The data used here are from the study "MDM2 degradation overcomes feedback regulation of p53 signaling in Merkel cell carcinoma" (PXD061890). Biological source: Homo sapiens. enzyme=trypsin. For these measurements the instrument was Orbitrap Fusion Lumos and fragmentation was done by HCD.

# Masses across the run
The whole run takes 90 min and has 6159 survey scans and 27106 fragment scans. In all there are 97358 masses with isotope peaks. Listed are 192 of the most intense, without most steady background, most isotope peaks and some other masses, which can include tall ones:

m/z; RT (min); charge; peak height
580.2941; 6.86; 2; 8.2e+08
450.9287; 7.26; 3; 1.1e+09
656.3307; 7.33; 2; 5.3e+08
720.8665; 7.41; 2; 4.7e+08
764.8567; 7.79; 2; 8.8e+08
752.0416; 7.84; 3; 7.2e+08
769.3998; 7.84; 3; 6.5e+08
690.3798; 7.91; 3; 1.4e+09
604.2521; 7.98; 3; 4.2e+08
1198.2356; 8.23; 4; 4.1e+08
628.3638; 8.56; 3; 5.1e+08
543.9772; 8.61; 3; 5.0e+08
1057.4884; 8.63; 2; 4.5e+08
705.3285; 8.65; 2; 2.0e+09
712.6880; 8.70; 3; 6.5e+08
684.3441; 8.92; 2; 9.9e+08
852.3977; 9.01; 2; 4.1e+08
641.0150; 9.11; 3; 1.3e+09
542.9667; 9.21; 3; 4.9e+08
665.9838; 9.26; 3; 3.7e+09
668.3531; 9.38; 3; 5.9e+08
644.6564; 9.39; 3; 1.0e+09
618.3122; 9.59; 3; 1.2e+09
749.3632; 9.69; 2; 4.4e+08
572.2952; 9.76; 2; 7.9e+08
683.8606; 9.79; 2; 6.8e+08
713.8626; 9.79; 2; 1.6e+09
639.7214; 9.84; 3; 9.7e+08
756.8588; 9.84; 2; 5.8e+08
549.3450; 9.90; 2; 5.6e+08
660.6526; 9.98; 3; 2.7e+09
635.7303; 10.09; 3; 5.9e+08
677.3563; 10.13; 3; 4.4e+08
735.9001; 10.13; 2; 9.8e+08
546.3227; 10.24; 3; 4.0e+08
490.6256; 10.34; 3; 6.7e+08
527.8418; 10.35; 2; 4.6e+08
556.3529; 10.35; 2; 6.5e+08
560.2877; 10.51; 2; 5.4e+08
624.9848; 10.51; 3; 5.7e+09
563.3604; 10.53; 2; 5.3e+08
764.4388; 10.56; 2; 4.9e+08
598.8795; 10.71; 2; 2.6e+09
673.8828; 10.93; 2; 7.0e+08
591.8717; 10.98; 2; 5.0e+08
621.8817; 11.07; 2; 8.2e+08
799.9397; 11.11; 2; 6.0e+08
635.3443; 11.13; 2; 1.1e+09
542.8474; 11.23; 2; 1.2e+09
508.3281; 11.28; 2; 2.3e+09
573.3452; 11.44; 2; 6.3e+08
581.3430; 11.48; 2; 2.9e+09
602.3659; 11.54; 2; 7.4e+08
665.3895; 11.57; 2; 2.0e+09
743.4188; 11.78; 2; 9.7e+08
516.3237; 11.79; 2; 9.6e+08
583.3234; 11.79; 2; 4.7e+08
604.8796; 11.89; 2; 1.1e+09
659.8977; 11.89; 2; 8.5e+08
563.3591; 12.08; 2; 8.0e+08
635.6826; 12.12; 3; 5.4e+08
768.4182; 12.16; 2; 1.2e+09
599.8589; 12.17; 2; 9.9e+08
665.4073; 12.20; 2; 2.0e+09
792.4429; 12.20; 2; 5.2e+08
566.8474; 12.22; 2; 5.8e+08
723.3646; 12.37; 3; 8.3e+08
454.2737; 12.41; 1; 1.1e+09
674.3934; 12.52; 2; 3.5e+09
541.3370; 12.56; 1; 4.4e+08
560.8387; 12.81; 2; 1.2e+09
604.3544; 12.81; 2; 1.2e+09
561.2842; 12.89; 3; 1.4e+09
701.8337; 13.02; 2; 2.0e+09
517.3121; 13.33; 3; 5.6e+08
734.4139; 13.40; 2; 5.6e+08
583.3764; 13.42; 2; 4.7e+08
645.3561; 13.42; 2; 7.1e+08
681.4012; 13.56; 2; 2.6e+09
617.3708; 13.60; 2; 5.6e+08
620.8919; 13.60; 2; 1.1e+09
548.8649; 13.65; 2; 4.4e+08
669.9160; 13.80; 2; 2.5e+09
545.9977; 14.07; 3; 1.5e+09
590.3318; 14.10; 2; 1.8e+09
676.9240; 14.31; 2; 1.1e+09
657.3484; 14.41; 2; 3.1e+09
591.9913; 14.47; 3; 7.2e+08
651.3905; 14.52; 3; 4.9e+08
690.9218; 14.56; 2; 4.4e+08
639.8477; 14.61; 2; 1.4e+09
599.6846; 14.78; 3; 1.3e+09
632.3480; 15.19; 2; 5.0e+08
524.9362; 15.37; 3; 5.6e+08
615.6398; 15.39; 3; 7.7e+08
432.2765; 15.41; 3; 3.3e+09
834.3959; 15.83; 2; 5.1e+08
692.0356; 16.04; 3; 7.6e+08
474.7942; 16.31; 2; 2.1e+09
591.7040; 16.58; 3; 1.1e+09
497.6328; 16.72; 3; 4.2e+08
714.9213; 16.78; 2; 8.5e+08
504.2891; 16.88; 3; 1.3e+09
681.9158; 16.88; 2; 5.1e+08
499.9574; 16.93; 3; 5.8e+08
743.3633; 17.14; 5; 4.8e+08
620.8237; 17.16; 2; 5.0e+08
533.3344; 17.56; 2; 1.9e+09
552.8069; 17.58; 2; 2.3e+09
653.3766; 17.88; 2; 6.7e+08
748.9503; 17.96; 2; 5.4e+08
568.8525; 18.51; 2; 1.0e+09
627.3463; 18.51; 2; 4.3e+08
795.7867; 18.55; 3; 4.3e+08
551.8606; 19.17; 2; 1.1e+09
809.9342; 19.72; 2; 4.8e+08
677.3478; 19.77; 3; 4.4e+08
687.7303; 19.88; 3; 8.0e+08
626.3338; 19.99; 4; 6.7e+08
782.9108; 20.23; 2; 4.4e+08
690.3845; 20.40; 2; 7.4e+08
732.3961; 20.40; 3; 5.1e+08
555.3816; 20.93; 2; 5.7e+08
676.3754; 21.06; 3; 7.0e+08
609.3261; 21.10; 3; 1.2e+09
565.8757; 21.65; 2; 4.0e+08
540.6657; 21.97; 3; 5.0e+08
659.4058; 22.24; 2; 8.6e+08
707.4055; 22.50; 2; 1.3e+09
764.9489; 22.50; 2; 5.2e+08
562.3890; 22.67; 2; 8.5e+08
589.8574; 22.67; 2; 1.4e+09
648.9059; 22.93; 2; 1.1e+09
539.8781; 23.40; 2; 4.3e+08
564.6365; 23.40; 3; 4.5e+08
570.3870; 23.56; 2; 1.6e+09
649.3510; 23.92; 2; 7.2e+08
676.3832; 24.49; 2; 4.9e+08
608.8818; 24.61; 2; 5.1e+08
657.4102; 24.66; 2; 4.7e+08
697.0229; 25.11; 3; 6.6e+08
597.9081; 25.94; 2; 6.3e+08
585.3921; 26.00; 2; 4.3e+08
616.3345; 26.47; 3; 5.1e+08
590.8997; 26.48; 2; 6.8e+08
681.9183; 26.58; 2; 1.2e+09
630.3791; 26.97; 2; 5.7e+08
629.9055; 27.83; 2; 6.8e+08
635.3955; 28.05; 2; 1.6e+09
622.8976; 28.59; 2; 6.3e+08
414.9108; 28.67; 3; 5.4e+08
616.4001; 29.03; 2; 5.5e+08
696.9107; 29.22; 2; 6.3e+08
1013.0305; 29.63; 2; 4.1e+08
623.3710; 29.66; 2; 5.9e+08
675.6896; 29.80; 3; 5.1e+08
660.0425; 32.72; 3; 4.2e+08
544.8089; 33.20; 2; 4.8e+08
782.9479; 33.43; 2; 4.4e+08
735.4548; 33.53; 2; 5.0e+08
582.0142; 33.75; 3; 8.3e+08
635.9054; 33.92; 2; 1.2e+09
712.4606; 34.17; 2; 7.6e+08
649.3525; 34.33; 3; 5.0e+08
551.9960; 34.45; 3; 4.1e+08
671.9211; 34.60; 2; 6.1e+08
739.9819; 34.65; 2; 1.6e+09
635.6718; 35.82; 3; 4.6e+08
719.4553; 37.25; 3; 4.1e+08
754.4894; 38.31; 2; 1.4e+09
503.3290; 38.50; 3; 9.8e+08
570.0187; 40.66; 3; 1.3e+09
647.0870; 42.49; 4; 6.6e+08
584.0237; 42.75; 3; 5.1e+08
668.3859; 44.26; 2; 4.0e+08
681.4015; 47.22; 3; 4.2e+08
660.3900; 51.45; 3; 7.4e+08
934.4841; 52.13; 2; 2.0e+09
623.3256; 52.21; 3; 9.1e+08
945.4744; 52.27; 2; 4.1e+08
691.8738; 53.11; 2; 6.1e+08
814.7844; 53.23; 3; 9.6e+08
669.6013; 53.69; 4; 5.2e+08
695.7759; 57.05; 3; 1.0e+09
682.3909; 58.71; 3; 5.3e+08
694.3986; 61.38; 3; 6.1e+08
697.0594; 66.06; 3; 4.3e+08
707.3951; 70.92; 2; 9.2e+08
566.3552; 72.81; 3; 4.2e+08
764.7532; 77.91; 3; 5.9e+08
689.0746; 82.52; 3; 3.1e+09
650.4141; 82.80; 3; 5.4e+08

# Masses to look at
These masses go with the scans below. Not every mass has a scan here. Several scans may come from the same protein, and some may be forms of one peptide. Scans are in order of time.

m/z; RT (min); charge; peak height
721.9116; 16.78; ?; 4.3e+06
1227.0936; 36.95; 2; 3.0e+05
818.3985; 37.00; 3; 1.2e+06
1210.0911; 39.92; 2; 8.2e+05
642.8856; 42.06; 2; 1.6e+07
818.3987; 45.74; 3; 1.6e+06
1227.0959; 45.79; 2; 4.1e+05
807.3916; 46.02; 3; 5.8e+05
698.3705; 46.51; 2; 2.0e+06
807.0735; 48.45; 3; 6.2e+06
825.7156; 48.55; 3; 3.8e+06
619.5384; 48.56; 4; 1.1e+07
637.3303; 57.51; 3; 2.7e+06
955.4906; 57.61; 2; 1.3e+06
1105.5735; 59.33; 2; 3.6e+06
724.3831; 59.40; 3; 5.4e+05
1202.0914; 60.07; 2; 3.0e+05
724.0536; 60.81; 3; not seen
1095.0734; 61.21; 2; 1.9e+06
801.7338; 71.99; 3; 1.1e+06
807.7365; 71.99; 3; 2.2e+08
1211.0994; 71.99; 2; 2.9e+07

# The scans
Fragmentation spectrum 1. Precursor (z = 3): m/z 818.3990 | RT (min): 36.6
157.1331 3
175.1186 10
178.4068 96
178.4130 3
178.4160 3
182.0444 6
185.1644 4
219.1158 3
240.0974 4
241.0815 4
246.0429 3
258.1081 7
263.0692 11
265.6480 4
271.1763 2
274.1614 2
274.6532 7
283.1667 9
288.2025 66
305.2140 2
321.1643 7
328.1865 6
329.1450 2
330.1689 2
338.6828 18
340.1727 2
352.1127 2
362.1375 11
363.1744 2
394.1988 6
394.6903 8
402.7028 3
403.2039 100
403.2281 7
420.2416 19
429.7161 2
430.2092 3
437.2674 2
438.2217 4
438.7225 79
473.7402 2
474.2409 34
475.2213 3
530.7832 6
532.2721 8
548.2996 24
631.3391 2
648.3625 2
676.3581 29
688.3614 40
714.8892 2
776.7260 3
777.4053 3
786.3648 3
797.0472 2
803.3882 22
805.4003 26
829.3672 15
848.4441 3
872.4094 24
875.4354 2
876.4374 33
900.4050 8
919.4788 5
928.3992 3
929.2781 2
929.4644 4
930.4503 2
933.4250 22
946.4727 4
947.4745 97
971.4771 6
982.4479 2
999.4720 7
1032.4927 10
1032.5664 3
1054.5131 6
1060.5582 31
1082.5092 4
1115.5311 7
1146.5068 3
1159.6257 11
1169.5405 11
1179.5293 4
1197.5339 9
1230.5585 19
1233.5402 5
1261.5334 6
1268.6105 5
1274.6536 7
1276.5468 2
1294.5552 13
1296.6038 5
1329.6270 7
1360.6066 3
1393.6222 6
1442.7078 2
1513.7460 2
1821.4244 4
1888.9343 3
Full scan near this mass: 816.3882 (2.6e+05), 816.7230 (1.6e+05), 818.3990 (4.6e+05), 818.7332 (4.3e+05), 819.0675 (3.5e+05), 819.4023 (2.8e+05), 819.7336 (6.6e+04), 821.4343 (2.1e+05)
Best match: (+304.21)-DQQEAALVDM(+31.99)VNDGVEDLR 90%
Source protein: Glutathione S-transferase P (GSTP1, P09211)
Fragment ions: 175.1186 y1, 240.0974 internal QE-H2O, 258.1081 internal QE, 271.1763 y2-NH3, 288.2025 y2, 305.2140 intact tag, 328.1865 internal LVD, 329.1450 internal QEA, 403.2281 y3, 420.2416 b1, 532.2721 y4, 548.2996 b2, 631.3391 y5, 648.3625 a3, 676.3581 b3, 688.3614 y6, 777.4053 a4, 786.3648 y7-NH3, 803.3882 y7, 805.4003 b4, 848.4441 a5, 876.4374 b5, 900.4050 y8-NH3, 919.4788 a6, 929.4644 b6-H2O, 930.4503 b6-NH3, 947.4745 b6, 999.4720 y9-NH3, 1032.5664 a7, 1060.5582 b7, 1159.6257 b8, 1179.5293 y10, 1274.6536 b9, 1276.5468 y11-H2O, 1294.5552 y11, 1393.6222 y12

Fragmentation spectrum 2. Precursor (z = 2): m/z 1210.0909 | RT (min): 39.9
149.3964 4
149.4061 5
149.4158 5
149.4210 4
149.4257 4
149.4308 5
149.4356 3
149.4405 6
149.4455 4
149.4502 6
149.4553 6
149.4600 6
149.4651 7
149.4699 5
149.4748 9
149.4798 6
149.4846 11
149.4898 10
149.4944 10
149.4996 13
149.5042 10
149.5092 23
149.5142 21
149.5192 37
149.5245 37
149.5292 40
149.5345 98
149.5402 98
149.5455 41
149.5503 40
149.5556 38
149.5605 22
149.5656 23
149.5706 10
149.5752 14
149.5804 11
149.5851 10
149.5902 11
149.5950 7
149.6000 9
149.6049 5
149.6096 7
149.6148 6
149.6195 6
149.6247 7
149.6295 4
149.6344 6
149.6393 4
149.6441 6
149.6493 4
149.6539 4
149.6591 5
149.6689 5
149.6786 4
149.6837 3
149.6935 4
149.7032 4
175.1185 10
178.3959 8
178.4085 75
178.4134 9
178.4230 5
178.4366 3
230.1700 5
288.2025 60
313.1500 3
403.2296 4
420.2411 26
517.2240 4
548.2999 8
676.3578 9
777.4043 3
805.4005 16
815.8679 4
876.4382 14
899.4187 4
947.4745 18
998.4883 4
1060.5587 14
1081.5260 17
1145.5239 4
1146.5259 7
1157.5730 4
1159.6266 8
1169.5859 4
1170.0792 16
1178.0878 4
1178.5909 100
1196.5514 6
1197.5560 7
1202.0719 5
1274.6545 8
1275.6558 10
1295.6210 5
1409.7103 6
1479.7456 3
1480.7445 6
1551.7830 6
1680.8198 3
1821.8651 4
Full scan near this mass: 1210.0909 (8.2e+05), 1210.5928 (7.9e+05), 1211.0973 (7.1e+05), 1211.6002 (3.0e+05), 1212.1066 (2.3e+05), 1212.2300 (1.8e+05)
Relative to scan 1, the neutral mass is about 34.01 Da lighter. Recurring here: scan 1's b5, b6, b7, b8, b9, y1, y2 and y3. Shifted by that mass: scan 1's y10 to 1145.5239.
Best match: (+304.21)-DQQEAALVDM(+15.99)VND(-18.01)GVEDLR 50%; or (+304.21)-DQQEAALVDM(+15.99)VNDGVE(-18.01)DLR 30%
Localization is not certain.
Source protein: Glutathione S-transferase P (GSTP1, P09211)
Fragment ions (first sequence): 175.1185 y1, 288.2025 y2, 403.2296 y3, 420.2411 b1, 548.2999 b2, 676.3578 b3, 777.4043 a4, 805.4005 b4, 876.4382 b5, 899.4187 y8, 947.4745 b6, 998.4883 y9, 1060.5587 b7, 1081.5260 y10-CH4SO, 1145.5239 y10, 1159.6266 b8, 1178.0878 precursor-CH4SO++, 1196.5514 y11-CH4SO, 1197.5560 y11-CH4SO isotope, 1274.6545 b9, 1275.6558 b9 isotope, 1295.6210 y12-CH4SO, 1479.7456 y14-CH4SO, 1480.7445 y14-CH4SO isotope

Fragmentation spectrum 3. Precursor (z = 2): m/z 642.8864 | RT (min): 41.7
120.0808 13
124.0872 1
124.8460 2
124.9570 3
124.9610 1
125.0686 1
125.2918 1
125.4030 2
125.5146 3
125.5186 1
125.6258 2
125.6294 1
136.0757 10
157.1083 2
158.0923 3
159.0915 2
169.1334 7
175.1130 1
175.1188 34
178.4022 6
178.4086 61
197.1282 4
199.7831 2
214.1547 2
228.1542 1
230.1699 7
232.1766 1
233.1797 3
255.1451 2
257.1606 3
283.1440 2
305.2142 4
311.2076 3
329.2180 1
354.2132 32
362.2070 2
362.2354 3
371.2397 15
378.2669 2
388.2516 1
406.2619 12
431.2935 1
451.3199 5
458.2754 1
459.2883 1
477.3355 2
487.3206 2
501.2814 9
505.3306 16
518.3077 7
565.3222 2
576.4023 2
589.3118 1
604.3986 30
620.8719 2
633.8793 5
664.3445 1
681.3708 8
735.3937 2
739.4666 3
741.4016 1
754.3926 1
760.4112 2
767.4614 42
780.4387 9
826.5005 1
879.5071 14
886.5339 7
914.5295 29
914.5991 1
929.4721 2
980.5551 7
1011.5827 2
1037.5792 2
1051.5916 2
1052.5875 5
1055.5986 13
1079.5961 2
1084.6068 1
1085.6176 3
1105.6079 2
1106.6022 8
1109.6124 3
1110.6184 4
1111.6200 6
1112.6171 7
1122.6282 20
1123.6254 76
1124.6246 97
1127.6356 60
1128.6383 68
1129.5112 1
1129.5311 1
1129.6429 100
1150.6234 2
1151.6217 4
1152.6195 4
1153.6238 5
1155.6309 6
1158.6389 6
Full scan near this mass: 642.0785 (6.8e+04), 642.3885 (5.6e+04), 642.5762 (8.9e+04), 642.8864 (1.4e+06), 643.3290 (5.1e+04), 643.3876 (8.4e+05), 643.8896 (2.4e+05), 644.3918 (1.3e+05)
Best match: (+304.21)-TVVYFPVR 99%
Source protein: Glutathione S-transferase P (GSTP1, P09211)
Fragment ions: 120.0808 Imm-F, 136.0757 Imm-Y, 157.1083 y1-H2O, 158.0923 y1-NH3, 175.1188 y1, 257.1606 y2-NH3, 305.2142 intact tag, 354.2132 y3-NH3, 362.2070 internal VVY, 371.2397 y3, 378.2669 a1, 406.2619 b1, 477.3355 a2, 487.3206 b2-H2O, 501.2814 y4-NH3, 505.3306 b2, 518.3077 y4, 576.4023 a3, 604.3986 b3, 633.8793 precursor-H2O++, 664.3445 y5-NH3, 681.3708 y5, 739.4666 a4, 767.4614 b4, 780.4387 y6, 879.5071 y7, 886.5339 a5, 914.5295 b5, 1011.5827 b6

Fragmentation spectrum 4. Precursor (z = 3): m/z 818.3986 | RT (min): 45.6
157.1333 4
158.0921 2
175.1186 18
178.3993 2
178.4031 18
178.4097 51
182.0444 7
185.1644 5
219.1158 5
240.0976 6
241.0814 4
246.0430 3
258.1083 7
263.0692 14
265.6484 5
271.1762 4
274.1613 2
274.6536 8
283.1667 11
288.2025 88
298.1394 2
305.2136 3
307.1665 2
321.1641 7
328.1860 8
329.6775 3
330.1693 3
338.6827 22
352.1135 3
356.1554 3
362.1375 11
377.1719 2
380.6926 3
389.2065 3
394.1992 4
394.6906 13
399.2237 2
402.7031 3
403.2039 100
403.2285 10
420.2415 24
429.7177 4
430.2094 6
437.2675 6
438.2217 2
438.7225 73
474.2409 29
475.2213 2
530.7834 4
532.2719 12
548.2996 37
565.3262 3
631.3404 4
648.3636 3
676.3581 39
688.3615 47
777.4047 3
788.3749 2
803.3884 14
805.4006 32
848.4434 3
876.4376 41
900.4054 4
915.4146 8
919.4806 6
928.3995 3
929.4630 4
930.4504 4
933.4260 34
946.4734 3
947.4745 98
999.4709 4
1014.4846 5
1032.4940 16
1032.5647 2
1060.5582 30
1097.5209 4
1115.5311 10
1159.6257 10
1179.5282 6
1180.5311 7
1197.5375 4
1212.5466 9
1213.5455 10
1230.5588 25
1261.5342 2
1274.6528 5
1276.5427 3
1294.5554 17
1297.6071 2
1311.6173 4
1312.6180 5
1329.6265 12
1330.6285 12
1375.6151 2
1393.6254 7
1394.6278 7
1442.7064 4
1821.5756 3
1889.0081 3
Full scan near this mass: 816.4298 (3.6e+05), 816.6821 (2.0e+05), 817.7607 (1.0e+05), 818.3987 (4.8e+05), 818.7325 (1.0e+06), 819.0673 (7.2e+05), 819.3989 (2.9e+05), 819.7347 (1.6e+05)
The same precursor as scan 1, but 9 min later. Shared peaks include that scan's y3, y4, y5, y6, y7, y10, y11 and y12.
Best match: (+304.21)-DQQEAALVDM(+31.99)VNDGVEDLR 90%
Source protein: Glutathione S-transferase P (GSTP1, P09211)
Fragment ions: 158.0921 y1-NH3, 175.1186 y1, 240.0976 internal QE-H2O, 258.1083 internal QE, 271.1762 y2-NH3, 288.2025 y2, 305.2136 intact tag, 307.1665 y5-H2O++, 328.1860 internal LVD, 399.2237 internal ALVD, 403.2285 y3, 420.2415 b1, 532.2719 y4, 548.2996 b2, 631.3404 y5, 648.3636 a3, 676.3581 b3, 688.3615 y6, 777.4047 a4, 788.3749 b4-NH3, 803.3884 y7, 805.4006 b4, 848.4434 a5, 876.4376 b5, 900.4054 y8-NH3, 919.4806 a6, 929.4630 b6-H2O, 930.4504 b6-NH3, 947.4745 b6, 999.4709 y9-NH3, 1032.5647 a7, 1060.5582 b7, 1159.6257 b8, 1179.5282 y10, 1180.5311 y10 isotope, 1274.6528 b9, 1276.5427 y11-H2O, 1294.5554 y11, 1375.6151 y12-H2O, 1393.6254 y12, 1394.6278 y12 isotope

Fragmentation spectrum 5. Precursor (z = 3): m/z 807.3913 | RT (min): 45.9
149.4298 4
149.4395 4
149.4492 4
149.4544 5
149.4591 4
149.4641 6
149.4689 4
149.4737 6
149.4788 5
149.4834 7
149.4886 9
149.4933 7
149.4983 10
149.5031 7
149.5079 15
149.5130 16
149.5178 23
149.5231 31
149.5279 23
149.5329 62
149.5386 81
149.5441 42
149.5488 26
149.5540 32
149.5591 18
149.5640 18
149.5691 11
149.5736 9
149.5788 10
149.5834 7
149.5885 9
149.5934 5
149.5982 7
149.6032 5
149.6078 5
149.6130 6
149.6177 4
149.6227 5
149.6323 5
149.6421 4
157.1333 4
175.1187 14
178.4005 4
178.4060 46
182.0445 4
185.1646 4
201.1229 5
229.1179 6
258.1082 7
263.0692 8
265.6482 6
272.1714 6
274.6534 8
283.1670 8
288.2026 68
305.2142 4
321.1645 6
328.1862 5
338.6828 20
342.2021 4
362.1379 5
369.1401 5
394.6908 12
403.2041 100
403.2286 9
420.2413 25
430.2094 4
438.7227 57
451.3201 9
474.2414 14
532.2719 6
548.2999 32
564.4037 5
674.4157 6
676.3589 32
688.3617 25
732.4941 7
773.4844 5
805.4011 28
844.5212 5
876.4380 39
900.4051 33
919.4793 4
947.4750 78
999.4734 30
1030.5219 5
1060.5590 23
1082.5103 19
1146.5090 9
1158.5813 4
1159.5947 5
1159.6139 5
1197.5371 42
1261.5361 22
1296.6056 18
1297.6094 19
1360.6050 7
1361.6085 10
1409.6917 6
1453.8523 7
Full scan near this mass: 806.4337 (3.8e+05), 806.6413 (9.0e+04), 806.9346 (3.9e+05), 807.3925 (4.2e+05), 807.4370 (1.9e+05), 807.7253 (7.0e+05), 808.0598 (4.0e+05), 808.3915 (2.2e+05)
Against scan 4, this peptide measures about 33.02 Da lighter. The peaks in common include that scan's b5, b6, b7, y1, y2, y3, y4 and y6. Shifted by that mass: that scan's y10 to 1146.5090, y11 to 1261.5361, y12 to 1360.6050.
Best match: (+304.21)-DQQEAALVDM(+15.99)VN(-17.03)DGVEDLR 75%
Source protein: Glutathione S-transferase P (GSTP1, P09211), if the peptide is right
Fragment ions: 175.1187 y1, 288.2026 y2, 305.2142 intact tag, 328.1862 internal LVD, 362.1379 internal VDM(+15.99), 369.1401 internal VN(-17.03)DG, 403.2286 y3, 420.2413 b1, 532.2719 y4, 548.2999 b2, 676.3589 b3, 688.3617 y6, 805.4011 b4, 876.4380 b5, 900.4051 y8, 919.4793 a6, 947.4750 b6, 999.4734 y9, 1060.5590 b7, 1082.5103 y10-CH4SO, 1146.5090 y10, 1197.5371 y11-CH4SO, 1261.5361 y11, 1296.6056 y12-CH4SO, 1297.6094 y12-CH4SO isotope, 1360.6050 y12, 1361.6085 y12 isotope, 1409.6917 y13-CH4SO

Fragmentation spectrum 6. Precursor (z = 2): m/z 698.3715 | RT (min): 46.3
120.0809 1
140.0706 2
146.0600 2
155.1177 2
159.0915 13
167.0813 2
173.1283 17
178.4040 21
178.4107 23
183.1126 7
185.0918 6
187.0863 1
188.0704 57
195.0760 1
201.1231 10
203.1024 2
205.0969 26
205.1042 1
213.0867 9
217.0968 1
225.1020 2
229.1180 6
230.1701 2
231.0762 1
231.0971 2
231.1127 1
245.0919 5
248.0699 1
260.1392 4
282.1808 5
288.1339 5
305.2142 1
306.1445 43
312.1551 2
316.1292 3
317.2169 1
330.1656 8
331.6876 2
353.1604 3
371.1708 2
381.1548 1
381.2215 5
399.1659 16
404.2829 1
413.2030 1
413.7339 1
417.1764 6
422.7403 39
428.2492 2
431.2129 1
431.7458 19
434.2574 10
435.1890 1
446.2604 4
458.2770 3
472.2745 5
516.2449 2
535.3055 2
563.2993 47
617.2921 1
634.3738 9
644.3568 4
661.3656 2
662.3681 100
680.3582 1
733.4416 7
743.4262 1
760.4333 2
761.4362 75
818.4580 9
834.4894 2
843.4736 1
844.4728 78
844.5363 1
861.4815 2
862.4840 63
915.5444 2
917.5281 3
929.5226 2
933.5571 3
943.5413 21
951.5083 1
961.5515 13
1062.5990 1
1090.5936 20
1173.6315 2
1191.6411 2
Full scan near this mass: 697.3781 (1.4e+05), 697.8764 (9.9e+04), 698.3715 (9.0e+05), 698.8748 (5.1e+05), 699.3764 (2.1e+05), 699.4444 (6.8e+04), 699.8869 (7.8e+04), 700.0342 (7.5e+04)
Best match: (+304.21)-EEVVTVETW 99%
Source protein: Glutathione S-transferase P (GSTP1, P09211)
Fragment ions: 159.0915 Imm-W, 173.1283 internal VT-CO, 183.1126 internal VT-H2O, 187.0863 y1-H2O, 201.1231 internal VT, 203.1024 internal ET-CO, 205.0969 y1, 213.0867 internal ET-H2O, 229.1180 internal EV, 231.0971 internal ET, 288.1339 y2-H2O, 305.2142 intact tag, 306.1445 y2, 312.1551 internal TVE-H2O, 330.1656 internal TVE, 417.1764 y3-H2O, 431.2129 internal TVET, 434.2574 b1, 435.1890 y3, 516.2449 y4-H2O, 535.3055 a2, 563.2993 b2, 617.2921 y5-H2O, 634.3738 a3, 644.3568 b3-H2O, 662.3681 b3, 733.4416 a4, 743.4262 b4-H2O, 761.4362 b4, 834.4894 a5, 844.4728 b5-H2O, 862.4840 b5, 933.5571 a6, 943.5413 b6-H2O, 961.5515 b6, 1062.5990 a7, 1090.5936 b7, 1173.6315 b8-H2O, 1191.6411 b8

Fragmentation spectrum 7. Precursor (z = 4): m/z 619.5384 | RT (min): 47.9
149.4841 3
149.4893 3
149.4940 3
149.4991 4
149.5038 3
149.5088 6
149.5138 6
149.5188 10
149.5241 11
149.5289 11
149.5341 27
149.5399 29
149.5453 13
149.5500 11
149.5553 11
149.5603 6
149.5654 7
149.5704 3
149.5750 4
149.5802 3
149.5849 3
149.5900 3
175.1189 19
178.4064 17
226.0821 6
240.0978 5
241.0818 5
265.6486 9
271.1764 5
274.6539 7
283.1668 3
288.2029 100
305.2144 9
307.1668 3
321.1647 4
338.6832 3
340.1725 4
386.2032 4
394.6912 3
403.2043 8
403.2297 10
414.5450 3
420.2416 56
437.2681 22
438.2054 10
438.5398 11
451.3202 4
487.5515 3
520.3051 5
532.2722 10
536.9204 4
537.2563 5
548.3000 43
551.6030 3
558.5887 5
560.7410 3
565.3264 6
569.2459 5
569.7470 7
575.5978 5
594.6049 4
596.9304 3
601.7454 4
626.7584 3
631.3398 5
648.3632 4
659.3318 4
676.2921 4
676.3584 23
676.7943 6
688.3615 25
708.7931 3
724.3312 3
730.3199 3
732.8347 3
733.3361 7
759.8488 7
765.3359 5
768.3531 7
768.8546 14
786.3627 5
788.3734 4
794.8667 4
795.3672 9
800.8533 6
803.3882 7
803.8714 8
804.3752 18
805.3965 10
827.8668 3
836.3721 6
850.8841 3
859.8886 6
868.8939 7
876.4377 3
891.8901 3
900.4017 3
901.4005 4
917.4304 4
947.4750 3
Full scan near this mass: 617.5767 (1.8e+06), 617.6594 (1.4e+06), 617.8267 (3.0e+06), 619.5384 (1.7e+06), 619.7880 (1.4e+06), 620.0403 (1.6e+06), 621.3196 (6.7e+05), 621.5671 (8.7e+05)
Against scan 1, the neutral mass is about 21.95 Da heavier. Shared peaks include scan 1's b6, y1, y2, y3, y4, y5, y6 and y7.
Best match: (+304.21)-DQQEAALVDM(+15.99)VNDGVEDLR with a calcium ion in place of two protons (+37.947 Da); the site is not settled 90%
Source protein: Glutathione S-transferase P (GSTP1, P09211)
Fragment ions: 175.1189 y1, 271.1764 y2-NH3, 288.2029 y2, 305.2144 intact tag, 307.1668 y5-H2O++, 386.2032 y3-NH3, 403.2297 y3, 420.2416 b1, 520.3051 a2, 532.2722 y4, 548.3000 b2, 631.3398 y5, 648.3632 a3, 659.3318 b3-NH3, 676.3584 b3, 688.3615 y6, 786.3627 y7-NH3, 788.3734 b4-NH3, 803.3882 y7, 805.3965 b4, 876.4377 b5, 917.4304 y8, 947.4750 b6

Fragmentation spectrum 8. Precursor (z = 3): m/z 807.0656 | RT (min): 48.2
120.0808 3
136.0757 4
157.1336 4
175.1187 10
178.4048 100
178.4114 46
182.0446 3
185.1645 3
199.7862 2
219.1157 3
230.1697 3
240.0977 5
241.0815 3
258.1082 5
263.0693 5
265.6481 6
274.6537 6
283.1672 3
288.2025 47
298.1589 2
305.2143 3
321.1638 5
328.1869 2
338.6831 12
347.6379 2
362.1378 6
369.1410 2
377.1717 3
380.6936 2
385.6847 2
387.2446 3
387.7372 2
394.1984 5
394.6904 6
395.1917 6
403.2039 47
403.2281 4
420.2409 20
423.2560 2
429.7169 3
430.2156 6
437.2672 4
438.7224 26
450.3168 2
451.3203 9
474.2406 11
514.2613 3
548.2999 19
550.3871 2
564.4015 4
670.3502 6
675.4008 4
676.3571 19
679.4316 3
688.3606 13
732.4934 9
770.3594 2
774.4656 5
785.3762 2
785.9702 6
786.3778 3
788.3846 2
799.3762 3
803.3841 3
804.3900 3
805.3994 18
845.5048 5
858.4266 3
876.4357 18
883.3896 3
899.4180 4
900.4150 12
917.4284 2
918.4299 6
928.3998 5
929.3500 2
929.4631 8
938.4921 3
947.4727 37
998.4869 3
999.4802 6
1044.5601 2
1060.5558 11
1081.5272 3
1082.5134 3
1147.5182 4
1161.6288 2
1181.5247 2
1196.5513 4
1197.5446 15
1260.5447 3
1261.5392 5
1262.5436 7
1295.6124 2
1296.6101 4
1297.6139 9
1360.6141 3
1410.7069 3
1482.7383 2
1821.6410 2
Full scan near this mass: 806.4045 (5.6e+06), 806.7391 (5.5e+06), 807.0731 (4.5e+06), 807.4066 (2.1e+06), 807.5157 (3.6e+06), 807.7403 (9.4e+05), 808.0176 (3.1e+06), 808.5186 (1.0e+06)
Best match: no confident match

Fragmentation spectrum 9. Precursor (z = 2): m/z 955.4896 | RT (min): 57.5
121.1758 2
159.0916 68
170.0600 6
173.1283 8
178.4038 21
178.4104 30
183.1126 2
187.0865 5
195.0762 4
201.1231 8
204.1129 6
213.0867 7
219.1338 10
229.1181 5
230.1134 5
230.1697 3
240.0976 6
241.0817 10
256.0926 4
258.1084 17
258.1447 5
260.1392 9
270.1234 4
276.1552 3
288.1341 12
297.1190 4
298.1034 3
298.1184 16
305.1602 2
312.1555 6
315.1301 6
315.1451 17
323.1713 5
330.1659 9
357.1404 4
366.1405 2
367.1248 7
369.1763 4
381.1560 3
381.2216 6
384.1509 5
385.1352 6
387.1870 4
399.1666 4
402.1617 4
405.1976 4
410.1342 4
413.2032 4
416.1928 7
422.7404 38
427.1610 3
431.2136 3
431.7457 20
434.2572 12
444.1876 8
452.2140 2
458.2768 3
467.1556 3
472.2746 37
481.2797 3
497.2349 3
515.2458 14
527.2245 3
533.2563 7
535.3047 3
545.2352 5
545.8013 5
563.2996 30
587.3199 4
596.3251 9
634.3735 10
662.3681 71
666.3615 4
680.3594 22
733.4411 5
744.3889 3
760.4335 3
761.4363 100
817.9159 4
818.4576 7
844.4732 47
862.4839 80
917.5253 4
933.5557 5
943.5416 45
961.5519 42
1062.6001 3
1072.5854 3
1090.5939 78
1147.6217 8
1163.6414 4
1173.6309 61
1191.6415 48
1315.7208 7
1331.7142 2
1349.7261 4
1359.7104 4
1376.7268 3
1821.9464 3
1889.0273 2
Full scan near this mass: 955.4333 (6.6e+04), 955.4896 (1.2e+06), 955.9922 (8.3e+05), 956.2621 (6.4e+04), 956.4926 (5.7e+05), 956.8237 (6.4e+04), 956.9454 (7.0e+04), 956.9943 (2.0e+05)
Against scan 6, the neutral mass is about 514.24 Da heavier. The peaks in common include that scan's b1, b2, b3, b4, b5, b6, b7 and b8.
Best match: (+304.21)-EEVVTVETWQEGSL 99%
Source protein: Glutathione S-transferase P (GSTP1, P09211)
Fragment ions: 159.0916 Imm-W, 201.1231 y2-H2O, 219.1338 y2, 229.1181 internal EV, 230.1134 internal QE-CO, 240.0976 internal QE-H2O, 258.1084 internal QE, 258.1447 y3-H2O, 260.1392 internal TW-CO, 270.1234 internal TW-H2O, 276.1552 y3, 288.1341 internal TW, 297.1190 internal QEG-H2O, 312.1555 internal TVE-H2O, 315.1301 internal QEG, 315.1451 internal WQ, 330.1659 internal TVE, 387.1870 y4-H2O, 402.1617 internal QEGS, 405.1976 y4, 416.1928 internal TWQ, 431.2136 internal TVET, 434.2572 b1, 444.1876 internal WQE, 515.2458 y5-H2O, 533.2563 y5, 535.3047 a2, 545.2352 internal ETWQ, 563.2996 b2, 634.3735 a3, 662.3681 b3, 733.4411 a4, 761.4363 b4, 844.4732 b5-H2O, 862.4839 b5, 933.5557 a6, 943.5416 b6-H2O, 961.5519 b6, 1062.6001 a7, 1072.5854 b7-H2O, 1090.5939 b7, 1163.6414 a8, 1173.6309 b8-H2O, 1191.6415 b8, 1359.7104 b9-H2O

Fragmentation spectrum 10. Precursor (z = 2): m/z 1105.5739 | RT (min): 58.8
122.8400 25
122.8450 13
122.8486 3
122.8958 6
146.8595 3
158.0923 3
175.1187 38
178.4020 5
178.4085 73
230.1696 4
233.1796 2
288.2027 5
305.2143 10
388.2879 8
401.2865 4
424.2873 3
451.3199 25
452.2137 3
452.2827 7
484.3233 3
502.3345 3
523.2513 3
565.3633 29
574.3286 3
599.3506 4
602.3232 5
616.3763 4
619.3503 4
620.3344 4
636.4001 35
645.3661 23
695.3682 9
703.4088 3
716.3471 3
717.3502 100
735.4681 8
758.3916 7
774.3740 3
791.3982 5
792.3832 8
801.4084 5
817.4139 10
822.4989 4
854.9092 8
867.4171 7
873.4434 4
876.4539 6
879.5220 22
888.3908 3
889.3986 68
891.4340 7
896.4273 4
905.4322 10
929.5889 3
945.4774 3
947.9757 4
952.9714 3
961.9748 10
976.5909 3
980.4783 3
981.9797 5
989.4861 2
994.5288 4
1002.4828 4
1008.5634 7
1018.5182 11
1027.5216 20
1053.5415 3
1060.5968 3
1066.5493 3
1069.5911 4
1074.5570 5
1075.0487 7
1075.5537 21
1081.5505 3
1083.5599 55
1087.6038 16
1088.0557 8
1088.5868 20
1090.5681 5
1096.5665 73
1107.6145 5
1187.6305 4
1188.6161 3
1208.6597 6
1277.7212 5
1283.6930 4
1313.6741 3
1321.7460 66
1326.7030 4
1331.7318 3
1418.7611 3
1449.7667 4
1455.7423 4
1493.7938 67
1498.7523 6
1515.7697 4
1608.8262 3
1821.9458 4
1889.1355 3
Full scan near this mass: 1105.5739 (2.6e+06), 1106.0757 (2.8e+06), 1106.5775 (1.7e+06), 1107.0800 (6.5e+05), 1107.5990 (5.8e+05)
Best match: no reliable match

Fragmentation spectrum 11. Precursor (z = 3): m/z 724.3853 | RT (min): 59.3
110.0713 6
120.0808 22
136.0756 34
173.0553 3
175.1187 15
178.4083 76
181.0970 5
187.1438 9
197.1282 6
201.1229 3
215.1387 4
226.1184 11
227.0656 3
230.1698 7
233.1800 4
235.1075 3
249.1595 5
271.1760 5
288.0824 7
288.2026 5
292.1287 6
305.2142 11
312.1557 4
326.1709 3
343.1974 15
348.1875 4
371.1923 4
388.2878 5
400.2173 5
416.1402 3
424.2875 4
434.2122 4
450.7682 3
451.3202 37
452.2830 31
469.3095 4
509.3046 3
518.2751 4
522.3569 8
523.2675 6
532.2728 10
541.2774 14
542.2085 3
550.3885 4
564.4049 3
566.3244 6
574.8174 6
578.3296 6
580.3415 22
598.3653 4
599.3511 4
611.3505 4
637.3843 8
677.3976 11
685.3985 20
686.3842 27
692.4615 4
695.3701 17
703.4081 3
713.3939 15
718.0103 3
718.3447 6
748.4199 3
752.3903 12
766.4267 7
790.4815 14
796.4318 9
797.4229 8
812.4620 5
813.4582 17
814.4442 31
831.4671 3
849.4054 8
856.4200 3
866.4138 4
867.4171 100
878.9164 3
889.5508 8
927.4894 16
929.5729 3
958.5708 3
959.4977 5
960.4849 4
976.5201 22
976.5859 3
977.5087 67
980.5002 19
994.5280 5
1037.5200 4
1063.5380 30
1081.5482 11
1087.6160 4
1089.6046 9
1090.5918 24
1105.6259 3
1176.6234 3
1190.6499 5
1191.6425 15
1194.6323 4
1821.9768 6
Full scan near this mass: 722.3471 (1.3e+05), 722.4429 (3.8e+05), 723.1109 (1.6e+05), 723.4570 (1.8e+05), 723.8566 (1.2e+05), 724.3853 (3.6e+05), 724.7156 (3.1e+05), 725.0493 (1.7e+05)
Best match: not identified

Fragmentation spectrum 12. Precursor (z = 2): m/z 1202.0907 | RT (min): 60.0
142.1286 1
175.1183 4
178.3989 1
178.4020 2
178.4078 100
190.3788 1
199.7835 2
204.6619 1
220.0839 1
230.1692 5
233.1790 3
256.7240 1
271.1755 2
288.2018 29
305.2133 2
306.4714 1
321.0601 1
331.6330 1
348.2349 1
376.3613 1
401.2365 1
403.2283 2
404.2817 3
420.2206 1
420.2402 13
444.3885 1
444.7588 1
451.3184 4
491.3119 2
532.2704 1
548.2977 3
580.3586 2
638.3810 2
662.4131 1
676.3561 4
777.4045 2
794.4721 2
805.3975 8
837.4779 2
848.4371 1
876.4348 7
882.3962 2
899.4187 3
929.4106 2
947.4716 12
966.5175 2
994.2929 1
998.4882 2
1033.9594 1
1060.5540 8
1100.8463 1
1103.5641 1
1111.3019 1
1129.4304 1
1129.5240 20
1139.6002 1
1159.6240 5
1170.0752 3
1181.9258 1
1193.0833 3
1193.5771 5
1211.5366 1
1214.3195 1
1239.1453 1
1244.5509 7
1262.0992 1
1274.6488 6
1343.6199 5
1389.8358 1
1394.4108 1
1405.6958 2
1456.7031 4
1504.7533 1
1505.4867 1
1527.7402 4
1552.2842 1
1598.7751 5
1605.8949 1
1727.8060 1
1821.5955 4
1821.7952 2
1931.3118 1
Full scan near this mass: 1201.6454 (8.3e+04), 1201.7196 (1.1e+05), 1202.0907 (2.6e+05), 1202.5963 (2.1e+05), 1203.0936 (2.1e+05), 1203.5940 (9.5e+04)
Against scan 4, this peptide measures about 50.01 Da lighter. Shared peaks include that scan's b6, b7, b8, b9, y1, y2, y3 and y4. Shifted by that mass: scan 4's y10 to 1129.5240, y11 to 1244.5509, y12 to 1343.6199.
Best match: (+304.21)-DQQEAALVDMVND(-18.01)GVEDLR 80%
Source protein: Glutathione S-transferase P (GSTP1, P09211), if the peptide is right
Fragment ions: 175.1183 y1, 271.1755 y2-NH3, 288.2018 y2, 305.2133 intact tag, 403.2283 y3, 420.2402 b1, 532.2704 y4, 548.2977 b2, 676.3561 b3, 777.4045 a4, 805.3975 b4, 848.4371 a5, 876.4348 b5, 882.3962 y8-NH3, 899.4187 y8, 947.4716 b6, 998.4882 y9, 1060.5540 b7, 1129.5240 y10, 1159.6240 b8, 1193.0833 precursor-H2O++, 1193.5771 precursor-NH3++, 1244.5509 y11, 1274.6488 b9, 1343.6199 y12, 1405.6958 b10, 1456.7031 y13, 1504.7533 b11, 1527.7402 y14, 1598.7751 y15, 1727.8060 y16

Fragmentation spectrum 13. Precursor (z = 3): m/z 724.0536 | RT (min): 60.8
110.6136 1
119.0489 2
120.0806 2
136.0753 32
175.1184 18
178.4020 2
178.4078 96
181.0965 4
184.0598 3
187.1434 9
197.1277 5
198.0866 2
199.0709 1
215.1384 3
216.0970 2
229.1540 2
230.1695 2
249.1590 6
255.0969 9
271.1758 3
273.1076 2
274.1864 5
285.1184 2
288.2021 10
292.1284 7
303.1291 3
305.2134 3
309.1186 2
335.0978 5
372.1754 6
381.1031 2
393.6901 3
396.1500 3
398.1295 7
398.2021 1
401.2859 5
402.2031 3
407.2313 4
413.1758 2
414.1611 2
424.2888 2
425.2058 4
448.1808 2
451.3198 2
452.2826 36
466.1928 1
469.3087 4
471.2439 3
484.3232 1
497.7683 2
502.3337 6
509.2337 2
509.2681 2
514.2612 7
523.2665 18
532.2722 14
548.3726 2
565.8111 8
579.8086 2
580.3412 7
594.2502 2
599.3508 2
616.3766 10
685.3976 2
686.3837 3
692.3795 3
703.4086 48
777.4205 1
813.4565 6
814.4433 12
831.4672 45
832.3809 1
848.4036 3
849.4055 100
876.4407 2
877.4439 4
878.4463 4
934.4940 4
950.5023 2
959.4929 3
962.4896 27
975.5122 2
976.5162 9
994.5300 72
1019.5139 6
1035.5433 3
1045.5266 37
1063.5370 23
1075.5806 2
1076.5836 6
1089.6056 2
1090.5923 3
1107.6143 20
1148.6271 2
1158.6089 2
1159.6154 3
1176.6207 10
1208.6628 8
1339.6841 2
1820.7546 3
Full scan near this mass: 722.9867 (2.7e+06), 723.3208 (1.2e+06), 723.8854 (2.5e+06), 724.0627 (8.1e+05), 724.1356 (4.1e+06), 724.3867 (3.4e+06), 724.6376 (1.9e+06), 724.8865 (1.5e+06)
Best match: (+304.21)-FQDGD(-18.01)LTLYQSNTILR 45%; or (+304.21)-FQD(-18.01)GDLTLYQSNTILR 45%
Localization is not certain.
Source protein: Glutathione S-transferase P (GSTP1, P09211)
Fragment ions (first sequence): 120.0806 Imm-F, 136.0753 Imm-Y, 175.1184 y1, 187.1434 internal LT-CO, 197.1277 internal LT-H2O, 198.0866 internal QS-H2O, 215.1384 internal LT, 216.0970 internal QS, 271.1758 y2-NH3, 285.1184 internal SNT-H2O, 288.2021 y2, 292.1284 internal YQ, 303.1291 internal SNT, 305.2134 intact tag, 398.1295 internal QDGD(-18.01), 401.2859 y3, 407.2313 y7-H2O++, 424.2888 a1, 452.2826 b1, 484.3232 y4-H2O, 497.7683 y8++, 502.3337 y4, 580.3412 b2, 599.3508 y5-NH3, 616.3766 y5, 685.3976 y6-H2O, 686.3837 y6-NH3, 703.4086 y6, 813.4565 y7-H2O, 814.4433 y7-NH3, 831.4672 y7, 832.3809 b5-NH3, 849.4055 b5, 934.4940 a6, 962.4896 b6, 976.5162 y8-H2O, 994.5300 y8, 1035.5433 a7, 1045.5266 b7-H2O, 1063.5370 b7, 1089.6056 y9-H2O, 1090.5923 y9-NH3, 1107.6143 y9, 1148.6271 a8, 1158.6089 b8-H2O, 1176.6207 b8, 1208.6628 y10, 1339.6841 b9

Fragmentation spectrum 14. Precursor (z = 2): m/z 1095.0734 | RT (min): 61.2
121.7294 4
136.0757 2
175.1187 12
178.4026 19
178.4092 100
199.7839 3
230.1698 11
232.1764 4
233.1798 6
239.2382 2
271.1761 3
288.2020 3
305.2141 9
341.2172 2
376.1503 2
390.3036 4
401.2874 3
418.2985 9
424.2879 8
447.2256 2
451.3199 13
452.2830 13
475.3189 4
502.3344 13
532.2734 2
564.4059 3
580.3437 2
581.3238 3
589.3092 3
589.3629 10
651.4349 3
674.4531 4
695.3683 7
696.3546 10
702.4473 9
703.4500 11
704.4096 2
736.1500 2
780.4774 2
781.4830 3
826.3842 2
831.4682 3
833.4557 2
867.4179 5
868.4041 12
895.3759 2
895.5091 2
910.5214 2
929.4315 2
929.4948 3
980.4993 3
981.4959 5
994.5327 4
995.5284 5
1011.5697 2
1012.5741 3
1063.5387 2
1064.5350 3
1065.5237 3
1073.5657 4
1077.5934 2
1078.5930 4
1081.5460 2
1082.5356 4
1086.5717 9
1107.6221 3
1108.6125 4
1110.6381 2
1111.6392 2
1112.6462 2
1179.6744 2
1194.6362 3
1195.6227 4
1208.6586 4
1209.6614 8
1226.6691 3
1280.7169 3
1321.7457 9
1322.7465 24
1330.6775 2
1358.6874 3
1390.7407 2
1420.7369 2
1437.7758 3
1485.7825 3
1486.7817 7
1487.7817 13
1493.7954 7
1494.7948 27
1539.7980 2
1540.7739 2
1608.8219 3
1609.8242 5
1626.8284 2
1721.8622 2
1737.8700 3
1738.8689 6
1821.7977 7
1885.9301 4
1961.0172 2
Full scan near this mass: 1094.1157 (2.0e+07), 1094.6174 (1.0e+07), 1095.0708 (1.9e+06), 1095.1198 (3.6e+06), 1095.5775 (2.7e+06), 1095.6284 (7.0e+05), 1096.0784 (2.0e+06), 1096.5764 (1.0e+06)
Best match: (+304.21)-FQ(+0.98)DGDLTLYQSNTILR 65%; or (+304.21)-FQDGDLTLYQSN(+0.98)TILR 15%
Localization is not certain.
Source protein: Glutathione S-transferase P (GSTP1, P09211), if the peptide is right
Fragment ions (first sequence): 136.0757 Imm-Y, 175.1187 y1, 271.1761 y2-NH3, 288.2020 y2, 305.2141 intact tag, 401.2874 y3, 424.2879 a1, 452.2830 b1, 502.3344 y4, 581.3238 b2, 696.3546 b3, 831.4682 y7, 868.4041 b5, 981.4959 b6, 994.5327 y8, 1064.5350 b7-H2O, 1082.5356 b7, 1086.5717 precursor-NH3++, 1107.6221 y9, 1195.6227 b8, 1208.6586 y10, 1321.7457 y11, 1330.6775 a9, 1358.6874 b9, 1493.7954 y13, 1608.8219 y14, 1609.8242 y14 isotope, 1737.8700 y15, 1738.8689 y15 isotope

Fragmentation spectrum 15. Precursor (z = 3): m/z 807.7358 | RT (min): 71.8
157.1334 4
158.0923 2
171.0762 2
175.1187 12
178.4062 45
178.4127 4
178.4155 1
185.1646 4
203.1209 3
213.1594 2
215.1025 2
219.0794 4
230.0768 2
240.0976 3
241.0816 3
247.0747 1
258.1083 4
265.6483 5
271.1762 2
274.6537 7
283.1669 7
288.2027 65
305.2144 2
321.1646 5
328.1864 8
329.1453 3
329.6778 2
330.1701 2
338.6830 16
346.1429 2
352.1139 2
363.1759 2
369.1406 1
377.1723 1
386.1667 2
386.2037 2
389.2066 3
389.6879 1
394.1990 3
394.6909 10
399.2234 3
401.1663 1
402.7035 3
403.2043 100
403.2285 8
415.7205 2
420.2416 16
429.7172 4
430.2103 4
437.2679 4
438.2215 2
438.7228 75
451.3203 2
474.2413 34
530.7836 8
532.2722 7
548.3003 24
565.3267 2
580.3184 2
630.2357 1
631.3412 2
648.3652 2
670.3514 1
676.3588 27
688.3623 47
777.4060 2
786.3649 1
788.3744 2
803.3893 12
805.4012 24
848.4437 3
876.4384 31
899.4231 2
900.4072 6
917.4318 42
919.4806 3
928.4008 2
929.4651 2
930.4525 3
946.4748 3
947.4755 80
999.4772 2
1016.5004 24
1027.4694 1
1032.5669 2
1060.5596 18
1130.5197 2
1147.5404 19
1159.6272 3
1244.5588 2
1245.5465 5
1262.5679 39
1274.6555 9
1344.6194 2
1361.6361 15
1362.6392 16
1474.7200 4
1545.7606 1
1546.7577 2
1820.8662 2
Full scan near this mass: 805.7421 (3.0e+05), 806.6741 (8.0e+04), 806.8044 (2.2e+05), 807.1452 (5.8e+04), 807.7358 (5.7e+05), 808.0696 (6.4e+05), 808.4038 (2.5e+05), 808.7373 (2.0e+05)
Against scan 4, this peptide measures about 31.99 Da lighter. Shared peaks include that scan's b9, y1, y2, y3, y4, y5, y6 and y7. Moved by the same mass: that scan's y10 to 1147.5404, y11 to 1262.5679, y12 to 1361.6361.
Best match: (+304.21)-DQQEAALVDMVNDGVEDLR 99%
Source protein: Glutathione S-transferase P (GSTP1, P09211)
Fragment ions: 158.0923 y1-NH3, 175.1187 y1, 185.1646 internal LV-CO, 213.1594 internal LV, 215.1025 internal VD, 219.0794 internal DM-CO, 230.0768 internal ND, 240.0976 internal QE-H2O, 247.0747 internal DM, 258.1083 internal QE, 271.1762 y2-NH3, 288.2027 y2, 305.2144 intact tag, 328.1864 internal LVD, 329.1453 internal QEA, 346.1429 internal VDM, 386.1667 internal QQE, 386.2037 y3-NH3, 399.2234 internal ALVD, 401.1663 internal DGVE, 403.2285 y3, 420.2416 b1, 532.2722 y4, 548.3003 b2, 631.3412 y5, 648.3652 a3, 670.3514 y6-H2O, 676.3588 b3, 688.3623 y6, 777.4060 a4, 786.3649 y7-NH3, 788.3744 b4-NH3, 803.3893 y7, 805.4012 b4, 848.4437 a5, 876.4384 b5, 899.4231 y8-H2O, 900.4072 y8-NH3, 917.4318 y8, 919.4806 a6, 929.4651 b6-H2O, 930.4525 b6-NH3, 947.4755 b6, 999.4772 y9-NH3, 1016.5004 y9, 1032.5669 a7, 1060.5596 b7, 1130.5197 y10-NH3, 1147.5404 y10, 1159.6272 b8, 1244.5588 y11-H2O, 1245.5465 y11-NH3, 1262.5679 y11, 1274.6555 b9, 1344.6194 y12-NH3, 1361.6361 y12, 1362.6392 y12 isotope, 1474.7200 y13, 1545.7606 y14, 1546.7577 y14 isotope

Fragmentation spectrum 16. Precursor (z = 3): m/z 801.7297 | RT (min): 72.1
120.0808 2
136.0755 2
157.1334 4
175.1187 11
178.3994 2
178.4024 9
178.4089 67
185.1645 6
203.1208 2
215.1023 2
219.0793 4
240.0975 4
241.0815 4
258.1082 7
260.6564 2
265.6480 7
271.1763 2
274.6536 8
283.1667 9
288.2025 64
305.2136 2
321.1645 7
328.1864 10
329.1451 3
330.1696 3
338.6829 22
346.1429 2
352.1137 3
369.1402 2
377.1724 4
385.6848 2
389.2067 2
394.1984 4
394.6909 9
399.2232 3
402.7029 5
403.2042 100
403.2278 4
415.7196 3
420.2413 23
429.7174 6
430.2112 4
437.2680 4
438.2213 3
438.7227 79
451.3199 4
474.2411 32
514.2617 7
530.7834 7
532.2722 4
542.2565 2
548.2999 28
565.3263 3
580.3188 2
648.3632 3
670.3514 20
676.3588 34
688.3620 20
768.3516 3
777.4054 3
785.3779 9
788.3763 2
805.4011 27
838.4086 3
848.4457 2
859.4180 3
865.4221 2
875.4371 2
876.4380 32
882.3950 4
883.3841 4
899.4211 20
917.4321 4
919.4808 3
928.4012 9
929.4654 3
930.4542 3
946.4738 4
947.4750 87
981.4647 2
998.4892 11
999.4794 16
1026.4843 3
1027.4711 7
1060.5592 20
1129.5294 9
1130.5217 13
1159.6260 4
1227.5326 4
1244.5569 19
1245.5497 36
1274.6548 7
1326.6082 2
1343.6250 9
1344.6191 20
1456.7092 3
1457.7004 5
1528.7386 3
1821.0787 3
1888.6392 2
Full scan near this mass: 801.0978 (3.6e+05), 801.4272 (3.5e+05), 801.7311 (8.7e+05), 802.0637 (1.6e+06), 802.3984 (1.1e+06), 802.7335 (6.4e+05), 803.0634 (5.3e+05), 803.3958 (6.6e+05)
Relative to scan 15, this peptide measures about 18.02 Da lighter. The peaks in common include scan 15's b7, b8, b9, y1, y2, y3, y4 and y6. Shifted by that mass: that scan's y7 to 785.3779, y8 to 899.4211, y9 to 998.4892, y10 to 1129.5294, y11 to 1244.5569.
Best match: (+304.21)-DQQEAALVDMVND(-18.01)GVEDLR 85%
Source protein: Glutathione S-transferase P (GSTP1, P09211)
Fragment ions: 175.1187 y1, 215.1023 internal VD, 240.0975 internal QE-H2O, 258.1082 internal QE, 271.1763 y2-NH3, 288.2025 y2, 305.2136 intact tag, 328.1864 internal LVD, 329.1451 internal QEA, 346.1429 internal VDM, 399.2232 internal ALVD, 403.2278 y3, 420.2413 b1, 514.2617 y4-H2O, 532.2722 y4, 548.2999 b2, 648.3632 a3, 670.3514 y6-H2O, 676.3588 b3, 688.3620 y6, 768.3516 y7-NH3, 777.4054 a4, 785.3779 y7, 788.3763 b4-NH3, 805.4011 b4, 848.4457 a5, 859.4180 b5-NH3, 876.4380 b5, 882.3950 y8-NH3, 899.4211 y8, 919.4808 a6, 929.4654 b6-H2O, 930.4542 b6-NH3, 947.4750 b6, 981.4647 y9-NH3, 998.4892 y9, 1060.5592 b7, 1129.5294 y10, 1159.6260 b8, 1227.5326 y11-NH3, 1244.5569 y11, 1274.6548 b9, 1326.6082 y12-NH3, 1343.6250 y12, 1456.7092 y13

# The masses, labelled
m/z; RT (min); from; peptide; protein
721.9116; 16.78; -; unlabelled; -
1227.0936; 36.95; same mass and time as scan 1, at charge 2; (+304.21)-DQQEAALVDM(+31.99)VNDGVEDLR; GSTP1
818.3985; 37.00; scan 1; (+304.21)-DQQEAALVDM(+31.99)VNDGVEDLR; GSTP1
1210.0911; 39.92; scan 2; (+304.21)-DQQEAALVDM(+15.99)VND(-18.01)GVEDLR (site uncertain); GSTP1
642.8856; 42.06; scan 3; (+304.21)-TVVYFPVR; GSTP1
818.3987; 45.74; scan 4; (+304.21)-DQQEAALVDM(+31.99)VNDGVEDLR; GSTP1
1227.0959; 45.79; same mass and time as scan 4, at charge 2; (+304.21)-DQQEAALVDM(+31.99)VNDGVEDLR; GSTP1
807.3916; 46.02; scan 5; (+304.21)-DQQEAALVDM(+15.99)VN(-17.03)DGVEDLR (uncertain); GSTP1, if the peptide is right
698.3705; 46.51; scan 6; (+304.21)-EEVVTVETW; GSTP1
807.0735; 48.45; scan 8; unlabelled; -
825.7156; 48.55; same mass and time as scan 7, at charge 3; (+304.21)-DQQEAALVDM(+15.99)VNDGVEDLR with a calcium ion in place of two protons (+37.947 Da) (unlocalised); GSTP1
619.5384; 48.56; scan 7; (+304.21)-DQQEAALVDM(+15.99)VNDGVEDLR with a calcium ion in place of two protons (+37.947 Da) (unlocalised); GSTP1
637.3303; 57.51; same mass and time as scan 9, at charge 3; (+304.21)-EEVVTVETWQEGSL; GSTP1
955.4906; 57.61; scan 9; (+304.21)-EEVVTVETWQEGSL; GSTP1
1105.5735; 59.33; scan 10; unlabelled; -
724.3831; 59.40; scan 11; unlabelled; -
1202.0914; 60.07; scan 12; (+304.21)-DQQEAALVDMVND(-18.01)GVEDLR (uncertain); GSTP1, if the peptide is right
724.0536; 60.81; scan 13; (+304.21)-FQDGD(-18.01)LTLYQSNTILR (site uncertain); GSTP1
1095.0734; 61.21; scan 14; (+304.21)-FQ(+0.98)DGDLTLYQSNTILR (uncertain); GSTP1, if the peptide is right
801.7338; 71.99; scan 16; (+304.21)-DQQEAALVDMVND(-18.01)GVEDLR; GSTP1
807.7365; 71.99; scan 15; (+304.21)-DQQEAALVDMVNDGVEDLR; GSTP1
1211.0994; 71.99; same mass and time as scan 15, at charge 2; (+304.21)-DQQEAALVDMVNDGVEDLR; GSTP1

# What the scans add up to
- Scans 1, 2, 3, 4, 6, 7, 9, 13, 15 and 16: 5 peptides of Glutathione S-transferase P (GSTP1, P09211). These scans cover residues 5-12, 31-44, 56-71 and 83-101 of its 210 residues. Scans 5, 12 and 14 may belong here too.